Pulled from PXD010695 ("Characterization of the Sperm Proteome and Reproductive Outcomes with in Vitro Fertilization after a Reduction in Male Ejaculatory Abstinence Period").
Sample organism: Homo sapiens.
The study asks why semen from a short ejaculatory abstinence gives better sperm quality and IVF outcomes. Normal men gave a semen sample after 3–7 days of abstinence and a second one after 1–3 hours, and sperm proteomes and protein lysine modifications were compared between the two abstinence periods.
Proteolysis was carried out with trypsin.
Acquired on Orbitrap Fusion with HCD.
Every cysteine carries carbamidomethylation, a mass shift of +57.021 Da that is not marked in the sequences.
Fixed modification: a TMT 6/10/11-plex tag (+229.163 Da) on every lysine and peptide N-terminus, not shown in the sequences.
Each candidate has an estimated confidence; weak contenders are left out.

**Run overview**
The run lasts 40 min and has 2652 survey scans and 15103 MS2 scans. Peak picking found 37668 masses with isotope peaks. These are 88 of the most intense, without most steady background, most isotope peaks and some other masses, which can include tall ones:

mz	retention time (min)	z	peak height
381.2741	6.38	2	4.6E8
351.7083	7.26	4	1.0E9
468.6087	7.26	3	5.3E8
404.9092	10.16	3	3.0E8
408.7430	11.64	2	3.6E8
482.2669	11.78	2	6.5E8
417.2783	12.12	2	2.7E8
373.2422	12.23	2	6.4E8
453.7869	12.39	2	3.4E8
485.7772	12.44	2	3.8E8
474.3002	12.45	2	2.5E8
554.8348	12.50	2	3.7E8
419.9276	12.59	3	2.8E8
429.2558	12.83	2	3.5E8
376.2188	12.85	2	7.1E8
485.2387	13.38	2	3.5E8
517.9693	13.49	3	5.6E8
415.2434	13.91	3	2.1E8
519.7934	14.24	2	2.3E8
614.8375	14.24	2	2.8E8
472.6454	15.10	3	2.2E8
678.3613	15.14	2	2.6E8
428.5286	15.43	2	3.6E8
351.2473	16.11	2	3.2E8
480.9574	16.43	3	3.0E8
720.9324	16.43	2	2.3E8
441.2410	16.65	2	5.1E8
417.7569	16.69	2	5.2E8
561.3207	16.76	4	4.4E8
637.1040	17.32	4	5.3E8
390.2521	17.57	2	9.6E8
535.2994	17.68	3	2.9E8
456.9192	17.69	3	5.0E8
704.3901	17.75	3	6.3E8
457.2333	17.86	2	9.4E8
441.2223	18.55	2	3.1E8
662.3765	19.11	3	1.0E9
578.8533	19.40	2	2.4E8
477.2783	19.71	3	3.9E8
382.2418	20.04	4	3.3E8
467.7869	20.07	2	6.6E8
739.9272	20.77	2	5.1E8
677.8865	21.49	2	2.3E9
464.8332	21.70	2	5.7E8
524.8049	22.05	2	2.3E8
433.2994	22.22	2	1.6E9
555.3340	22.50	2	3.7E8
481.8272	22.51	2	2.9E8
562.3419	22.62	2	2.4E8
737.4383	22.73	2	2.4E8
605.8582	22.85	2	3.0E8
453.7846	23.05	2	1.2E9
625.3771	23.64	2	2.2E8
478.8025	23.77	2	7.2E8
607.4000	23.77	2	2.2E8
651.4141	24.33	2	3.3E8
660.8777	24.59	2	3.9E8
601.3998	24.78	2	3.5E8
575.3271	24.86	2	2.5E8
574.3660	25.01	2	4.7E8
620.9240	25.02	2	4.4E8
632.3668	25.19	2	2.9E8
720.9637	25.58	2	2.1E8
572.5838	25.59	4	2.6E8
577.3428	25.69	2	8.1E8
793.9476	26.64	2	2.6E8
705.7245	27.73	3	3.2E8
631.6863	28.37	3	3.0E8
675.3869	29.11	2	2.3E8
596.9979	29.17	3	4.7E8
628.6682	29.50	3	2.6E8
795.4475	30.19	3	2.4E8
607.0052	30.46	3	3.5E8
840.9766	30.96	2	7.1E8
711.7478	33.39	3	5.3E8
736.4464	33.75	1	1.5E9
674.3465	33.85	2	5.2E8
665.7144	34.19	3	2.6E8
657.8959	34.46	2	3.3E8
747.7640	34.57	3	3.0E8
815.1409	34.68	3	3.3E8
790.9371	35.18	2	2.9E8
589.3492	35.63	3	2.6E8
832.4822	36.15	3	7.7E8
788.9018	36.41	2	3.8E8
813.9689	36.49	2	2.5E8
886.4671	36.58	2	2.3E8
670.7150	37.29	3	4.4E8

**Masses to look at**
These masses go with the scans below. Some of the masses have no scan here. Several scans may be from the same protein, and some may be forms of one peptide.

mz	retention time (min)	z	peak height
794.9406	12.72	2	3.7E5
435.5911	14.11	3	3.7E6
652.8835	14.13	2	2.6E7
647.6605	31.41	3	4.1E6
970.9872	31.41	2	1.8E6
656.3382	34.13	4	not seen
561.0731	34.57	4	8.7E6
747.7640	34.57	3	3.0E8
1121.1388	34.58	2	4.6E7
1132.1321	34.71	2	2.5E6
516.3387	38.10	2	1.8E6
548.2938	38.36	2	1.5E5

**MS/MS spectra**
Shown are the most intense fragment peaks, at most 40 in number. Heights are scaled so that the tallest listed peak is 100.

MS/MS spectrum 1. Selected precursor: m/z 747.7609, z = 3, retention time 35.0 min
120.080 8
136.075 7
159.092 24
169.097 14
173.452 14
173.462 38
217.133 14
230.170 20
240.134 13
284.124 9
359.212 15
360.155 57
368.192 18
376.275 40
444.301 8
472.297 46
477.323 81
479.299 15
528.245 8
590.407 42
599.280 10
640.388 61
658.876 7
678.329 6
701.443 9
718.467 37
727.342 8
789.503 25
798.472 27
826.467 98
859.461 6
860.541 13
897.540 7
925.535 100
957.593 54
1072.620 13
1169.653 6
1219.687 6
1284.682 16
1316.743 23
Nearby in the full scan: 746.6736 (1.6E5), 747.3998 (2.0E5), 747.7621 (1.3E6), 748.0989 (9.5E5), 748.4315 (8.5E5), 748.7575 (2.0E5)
What each peak is:
- 376.28: y1
- 477.32: y2
- 590.41: y3
- 718.47: y4
- 789.50: y5
- 860.54: y6
- 957.59: y7
- 479.30: y7(2+)
- 1072.62: y8
- 1219.69: y9
- 1316.74: y10
- 658.88: y10(2+)
- 359.21: b1
- 472.30: b2
- 640.39: b4
- 826.47: b5
- 925.54: b6
- 1169.65: b8
- 1284.68: b9
- 701.44: y4-17
- 444.30: a2
- 798.47: a5
- 897.54: a6
- 169.10: internal-PA
- 240.13: internal-PAA
- 284.12: internal-DPA
- 360.16: internal-PFD
- 368.19: internal-PAAQ
- 528.25: internal-PFDPA
- 599.28: internal-PFDPAA
- 120.08: imm. F
- 159.09: imm. W
- 230.17: tag ion
Rank 1: EIPAWVPFDPAAQITK - 99%

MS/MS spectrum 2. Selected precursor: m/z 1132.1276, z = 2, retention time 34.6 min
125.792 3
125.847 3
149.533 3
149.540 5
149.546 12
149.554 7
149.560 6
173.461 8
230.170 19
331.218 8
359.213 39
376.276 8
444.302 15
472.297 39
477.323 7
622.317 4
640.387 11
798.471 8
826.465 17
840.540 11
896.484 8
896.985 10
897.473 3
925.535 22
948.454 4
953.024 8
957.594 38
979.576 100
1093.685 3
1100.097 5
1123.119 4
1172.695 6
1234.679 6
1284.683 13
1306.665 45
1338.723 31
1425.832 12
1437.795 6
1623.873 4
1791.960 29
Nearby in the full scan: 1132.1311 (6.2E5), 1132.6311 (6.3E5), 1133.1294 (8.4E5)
Compared with scan 1, the neutral mass is about 21.98 Da heavier. The peaks in common include that scan's b1, b2, b4, b5, b6, y1, y2 and y7. Moved by the same mass: scan 1's b9 to 1306.67, y10 to 1338.72.
What each peak is:
- 376.28: y1
- 477.32: y2
- 957.59: y7
- 1338.72: y10
- 1437.80: y11
- 1623.87: y12
- 1791.96: y14
- 896.48: y14(2+)
- 953.02: y15(2+)
- 359.21: b1
- 472.30: b2
- 640.39: b4
- 826.47: b5
- 925.54: b6
- 1306.67: b9
- 331.22: a1
- 444.30: a2
- 798.47: a5
- 1123.12: precursor-18(2+)
- 230.17: tag ion
- 896.99: y14(2+)+i
Rank 1: EIPAWVPFDPAAQITK plus a sodium ion in place of a proton (+21.982 Da), site not determined - 90%

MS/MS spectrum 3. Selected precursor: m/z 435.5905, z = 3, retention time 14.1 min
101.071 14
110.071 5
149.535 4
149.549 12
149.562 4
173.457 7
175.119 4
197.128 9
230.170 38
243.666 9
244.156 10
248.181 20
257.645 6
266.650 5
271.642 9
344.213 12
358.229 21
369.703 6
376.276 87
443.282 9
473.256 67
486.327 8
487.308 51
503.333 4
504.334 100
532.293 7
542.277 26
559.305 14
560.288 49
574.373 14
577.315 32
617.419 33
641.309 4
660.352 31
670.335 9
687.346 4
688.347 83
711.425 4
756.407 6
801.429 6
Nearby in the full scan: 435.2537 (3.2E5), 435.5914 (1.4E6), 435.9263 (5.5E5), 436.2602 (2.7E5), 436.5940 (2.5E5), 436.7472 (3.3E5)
What each peak is:
- 376.28: y1
- 504.33: y2
- 617.42: y3
- 358.23: b1
- 473.26: b2
- 560.29: b3
- 688.35: b4
- 801.43: b5
- 486.33: y2-18
- 487.31: y2-17
- 244.16: y2-17(2+)
- 542.28: b3-18
- 670.34: b4-18
- 532.29: a3
- 660.35: a4
- 101.07: imm. Q
- 230.17: tag ion
Rank 1: QDSQLQK - 99%

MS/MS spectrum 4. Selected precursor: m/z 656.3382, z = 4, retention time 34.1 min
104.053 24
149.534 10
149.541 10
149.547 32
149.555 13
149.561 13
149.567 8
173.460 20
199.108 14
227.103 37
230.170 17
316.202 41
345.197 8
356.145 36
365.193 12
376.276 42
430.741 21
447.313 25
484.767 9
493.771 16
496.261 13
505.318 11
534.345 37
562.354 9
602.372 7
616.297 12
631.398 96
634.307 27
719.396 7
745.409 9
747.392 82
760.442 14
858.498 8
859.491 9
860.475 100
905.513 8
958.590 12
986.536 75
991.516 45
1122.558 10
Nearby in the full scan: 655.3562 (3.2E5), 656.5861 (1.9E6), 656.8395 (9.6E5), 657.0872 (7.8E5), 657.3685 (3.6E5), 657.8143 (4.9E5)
What each peak is:
- 376.28: y1
- 447.31: y2
- 534.35: y3
- 631.40: y4
- 316.20: y4(2+)
- 760.44: y5
- 986.54: y7
- 493.77: y7(2+)
- 345.20: b1
- 634.31: b4
- 747.39: b5
- 860.48: b6
- 991.52: b7
- 1122.56: b8
- 484.77: y7-18(2+)
- 616.30: b4-18
- 719.40: a5
- 199.11: internal-PE-28
- 227.10: internal-PE
- 356.15: internal-PEE
- 104.05: imm. M
- 230.17: tag ion
Rank 1: N[Deamidated]GMTLLMMGSADALPEEPSAK - 98%

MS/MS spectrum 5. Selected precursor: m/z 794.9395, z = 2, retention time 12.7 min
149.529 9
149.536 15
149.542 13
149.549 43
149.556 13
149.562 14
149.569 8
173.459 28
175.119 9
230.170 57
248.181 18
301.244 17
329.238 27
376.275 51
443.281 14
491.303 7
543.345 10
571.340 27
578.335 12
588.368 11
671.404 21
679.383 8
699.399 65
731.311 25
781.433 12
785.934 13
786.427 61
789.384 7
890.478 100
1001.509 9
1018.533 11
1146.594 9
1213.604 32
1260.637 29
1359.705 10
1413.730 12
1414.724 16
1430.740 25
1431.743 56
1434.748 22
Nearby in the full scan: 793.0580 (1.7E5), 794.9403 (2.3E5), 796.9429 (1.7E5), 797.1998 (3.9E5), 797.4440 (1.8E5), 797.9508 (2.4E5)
What each peak is:
- 376.28: y1
- 491.30: y2
- 578.34: y3
- 679.38: y4
- 890.48: y6
- 1018.53: y7
- 1146.59: y8
- 1260.64: y9
- 329.24: b1
- 443.28: b2
- 571.34: b3
- 699.40: b4
- 1213.60: b9
- 1001.51: y7-17
- 301.24: a1
- 543.35: a3
- 671.40: a4
- 785.93: precursor-18(2+)
- 786.43: precursor-17(2+)
- 230.17: tag ion
Rank 1: VNQQPNTSDK - 99%

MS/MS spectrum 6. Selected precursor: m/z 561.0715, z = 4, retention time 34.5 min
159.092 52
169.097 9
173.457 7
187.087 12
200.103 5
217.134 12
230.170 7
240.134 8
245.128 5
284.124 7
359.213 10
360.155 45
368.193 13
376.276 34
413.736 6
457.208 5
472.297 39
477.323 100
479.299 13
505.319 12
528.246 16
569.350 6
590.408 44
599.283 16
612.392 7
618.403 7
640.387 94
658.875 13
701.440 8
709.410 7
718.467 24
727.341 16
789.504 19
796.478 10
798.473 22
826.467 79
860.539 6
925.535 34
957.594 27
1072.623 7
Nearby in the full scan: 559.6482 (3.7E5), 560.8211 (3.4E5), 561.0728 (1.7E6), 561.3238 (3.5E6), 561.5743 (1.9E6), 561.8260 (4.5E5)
The same neutral mass as scan 1, at another charge and at about the same time. Shared peaks include that scan's y3, y4, y5, y6, y7, y7(2+), y8 and y10(2+).
What each peak is:
- 376.28: y1
- 477.32: y2
- 590.41: y3
- 718.47: y4
- 789.50: y5
- 860.54: y6
- 957.59: y7
- 479.30: y7(2+)
- 1072.62: y8
- 658.88: y10(2+)
- 359.21: b1
- 472.30: b2
- 569.35: b3
- 640.39: b4
- 826.47: b5
- 925.54: b6
- 701.44: y4-17
- 612.39: a4
- 798.47: a5
- 169.10: internal-PA
- 200.10: internal-AQ
- 217.13: internal-PF-28
- 240.13: internal-PAA
- 245.13: internal-PF
- 284.12: internal-DPA
- 360.16: internal-PFD
- 368.19: internal-PAAQ
- 457.21: internal-PFDP
- 528.25: internal-PFDPA
- 599.28: internal-PFDPAA
- 159.09: imm. W
- 230.17: tag ion
Rank 1: EIPAWVPFDPAAQITK - 99%

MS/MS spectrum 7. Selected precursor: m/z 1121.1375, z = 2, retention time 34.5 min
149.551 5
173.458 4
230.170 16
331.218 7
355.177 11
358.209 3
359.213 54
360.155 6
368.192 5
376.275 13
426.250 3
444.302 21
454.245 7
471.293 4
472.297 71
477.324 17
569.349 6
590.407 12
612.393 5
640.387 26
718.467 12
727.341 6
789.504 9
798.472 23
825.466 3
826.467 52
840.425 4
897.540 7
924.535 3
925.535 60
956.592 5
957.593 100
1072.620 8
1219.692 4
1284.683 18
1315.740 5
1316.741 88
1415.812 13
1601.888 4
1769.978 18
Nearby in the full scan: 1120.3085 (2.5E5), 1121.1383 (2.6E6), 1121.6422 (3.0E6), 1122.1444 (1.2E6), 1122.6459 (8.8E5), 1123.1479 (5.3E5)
The same neutral mass as scan 1, in a different charge state. Recurring here: scan 1's y2, y3, y4, y5, y7, y8, y9 and y10.
What each peak is:
- 376.28: y1
- 477.32: y2
- 590.41: y3
- 718.47: y4
- 789.50: y5
- 957.59: y7
- 1072.62: y8
- 1219.69: y9
- 1316.74: y10
- 1415.81: y11
- 1601.89: y12
- 1769.98: y14
- 359.21: b1
- 472.30: b2
- 569.35: b3
- 640.39: b4
- 826.47: b5
- 925.54: b6
- 1284.68: b9
- 331.22: a1
- 444.30: a2
- 612.39: a4
- 798.47: a5
- 897.54: a6
- 355.18: internal-PAW
- 360.16: internal-PFD
- 368.19: internal-PAAQ
- 454.25: internal-PAWV
- 230.17: tag ion
Rank 1: EIPAWVPFDPAAQITK - 99%

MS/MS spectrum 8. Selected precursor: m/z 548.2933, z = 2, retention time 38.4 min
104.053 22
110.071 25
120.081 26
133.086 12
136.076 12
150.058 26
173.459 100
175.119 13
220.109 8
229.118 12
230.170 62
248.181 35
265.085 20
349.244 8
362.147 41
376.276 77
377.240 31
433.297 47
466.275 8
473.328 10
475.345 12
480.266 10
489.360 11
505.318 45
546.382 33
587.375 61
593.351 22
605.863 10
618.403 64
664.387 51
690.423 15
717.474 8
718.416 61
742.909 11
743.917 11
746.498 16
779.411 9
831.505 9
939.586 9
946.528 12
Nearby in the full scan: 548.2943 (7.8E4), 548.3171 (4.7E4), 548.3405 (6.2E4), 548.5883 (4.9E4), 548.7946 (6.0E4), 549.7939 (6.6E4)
What each peak is:
- 150.06: y1
- 265.09: y2
- 377.24: b1
- 587.38: b3
- 718.42: b4
- 831.51: b5
- 946.53: b6
- 349.24: a1
- 690.42: a4
- 104.05: imm. M
- 120.08: imm. F
- 230.17: tag ion
Rank 1: FPLMLDM - 95%

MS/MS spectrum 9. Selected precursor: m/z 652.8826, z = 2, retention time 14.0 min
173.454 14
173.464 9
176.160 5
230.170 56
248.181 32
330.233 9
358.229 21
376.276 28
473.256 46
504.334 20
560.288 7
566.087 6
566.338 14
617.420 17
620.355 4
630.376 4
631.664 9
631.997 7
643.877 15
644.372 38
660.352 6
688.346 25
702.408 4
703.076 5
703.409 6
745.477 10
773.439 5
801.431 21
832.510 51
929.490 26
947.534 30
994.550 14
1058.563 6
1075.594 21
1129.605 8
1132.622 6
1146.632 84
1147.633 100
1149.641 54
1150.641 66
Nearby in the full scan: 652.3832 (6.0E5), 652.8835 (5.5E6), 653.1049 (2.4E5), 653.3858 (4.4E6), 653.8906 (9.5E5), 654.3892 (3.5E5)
The same neutral mass as scan 3, at another charge and at about the same time. Shared peaks include that scan's b1, b2, b3, b4, b5, y1, y2 and y3.
What each peak is:
- 376.28: y1
- 504.33: y2
- 617.42: y3
- 745.48: y4
- 832.51: y5
- 947.53: y6
- 358.23: b1
- 473.26: b2
- 560.29: b3
- 688.35: b4
- 801.43: b5
- 929.49: b6
- 330.23: a1
- 660.35: a4
- 773.44: a5
- 643.88: precursor-18(2+)
- 644.37: precursor-17(2+)
- 230.17: tag ion
Rank 1: QDSQLQK - 99%

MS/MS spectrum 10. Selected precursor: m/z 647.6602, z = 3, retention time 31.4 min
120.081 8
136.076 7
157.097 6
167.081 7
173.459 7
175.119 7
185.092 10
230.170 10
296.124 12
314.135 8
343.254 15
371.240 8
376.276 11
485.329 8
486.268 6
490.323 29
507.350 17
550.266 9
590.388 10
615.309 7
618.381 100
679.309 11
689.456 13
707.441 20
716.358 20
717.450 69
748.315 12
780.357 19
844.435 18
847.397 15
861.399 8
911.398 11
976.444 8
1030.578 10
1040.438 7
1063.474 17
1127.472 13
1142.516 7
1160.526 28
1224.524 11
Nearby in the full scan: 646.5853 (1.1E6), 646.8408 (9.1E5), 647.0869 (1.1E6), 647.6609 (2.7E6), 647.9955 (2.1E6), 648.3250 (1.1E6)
What each peak is:
- 175.12: y1
- 550.27: y4
- 679.31: y5
- 780.36: y6
- 911.40: y7
- 1040.44: y8
- 1127.47: y9
- 1224.52: y10
- 343.25: b1
- 490.32: b2
- 618.38: b3
- 717.45: b4
- 1030.58: b7
- 371.24: y3-64
- 486.27: y4-64
- 615.31: y5-64
- 716.36: y6-64
- 847.40: y7-64
- 976.44: y8-64
- 1063.47: y9-64
- 1160.53: y10-64
- 590.39: a3
- 689.46: a4
- 157.10: internal-PS-28
- 167.08: internal-PS-18
- 185.09: internal-PS
- 296.12: internal-PSE-18
- 314.14: internal-PSE
- 120.08: imm. F
- 230.17: tag ion
Rank 1: IFQVPSEMTEDIM[Oxidation]R - 99%

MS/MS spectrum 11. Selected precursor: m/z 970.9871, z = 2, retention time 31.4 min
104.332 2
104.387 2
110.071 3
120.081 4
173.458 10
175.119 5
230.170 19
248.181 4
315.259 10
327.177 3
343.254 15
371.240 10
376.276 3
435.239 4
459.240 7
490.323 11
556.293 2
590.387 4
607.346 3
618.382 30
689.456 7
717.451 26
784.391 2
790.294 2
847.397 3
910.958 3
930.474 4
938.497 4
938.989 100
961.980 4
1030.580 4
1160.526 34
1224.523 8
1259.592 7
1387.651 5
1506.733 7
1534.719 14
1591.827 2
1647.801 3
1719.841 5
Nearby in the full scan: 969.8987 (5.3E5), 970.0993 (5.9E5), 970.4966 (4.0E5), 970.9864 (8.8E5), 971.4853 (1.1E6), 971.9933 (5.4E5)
Same neutral mass as scan 10, in a different charge state and at about the same time. The peaks in common include that scan's b1, b2, b3, b4, b7, y1 and y10.
What each peak is:
- 175.12: y1
- 435.24: y3
- 1224.52: y10
- 343.25: b1
- 490.32: b2
- 618.38: b3
- 717.45: b4
- 1030.58: b7
- 1506.73: b11
- 371.24: y3-64
- 847.40: y7-64
- 1160.53: y10-64
- 1259.59: y11-64
- 1387.65: y12-64
- 1534.72: y13-64
- 315.26: a1
- 590.39: a3
- 689.46: a4
- 938.99: precursor-64(2+)
- 961.98: precursor-18(2+)
- 120.08: imm. F
- 230.17: tag ion
Rank 1: IFQVPSEMTEDIM[Oxidation]R - 99%

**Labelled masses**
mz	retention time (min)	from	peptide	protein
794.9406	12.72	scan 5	VNQQPNTSDK	USP14
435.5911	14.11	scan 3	QDSQLQK	AZGP1
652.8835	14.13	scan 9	QDSQLQK	AZGP1
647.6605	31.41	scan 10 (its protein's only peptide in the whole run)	IFQVPSEMTEDIM[Oxidation]R	SPATA19 (rests on one peptide)
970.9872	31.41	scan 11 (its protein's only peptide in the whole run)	IFQVPSEMTEDIM[Oxidation]R	SPATA19 (rests on one peptide)
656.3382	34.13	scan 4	N[Deamidated]GMTLLMMGSADALPEEPSAK	USP14
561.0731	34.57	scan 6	EIPAWVPFDPAAQITK	AZGP1
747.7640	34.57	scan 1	EIPAWVPFDPAAQITK	AZGP1
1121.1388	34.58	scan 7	EIPAWVPFDPAAQITK	AZGP1
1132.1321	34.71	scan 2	EIPAWVPFDPAAQITK plus a sodium ion in place of a proton (+21.982 Da), site not determined	AZGP1
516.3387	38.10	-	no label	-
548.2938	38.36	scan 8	FPLMLDM	USP14

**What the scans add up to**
- Scans 1, 2, 3, 6, 7 and 9: 2 peptides of Zinc-alpha-2-glycoprotein (AZGP1, P25311). These scans cover residues 85-91 and 150-165 of its 298 residues.
- Scans 4, 5 and 8: 3 peptides of Ubiquitin carboxyl-terminal hydrolase 14 (USP14, P54578). These scans cover residues 65-85, 349-355 and 382-391 of its 494 residues.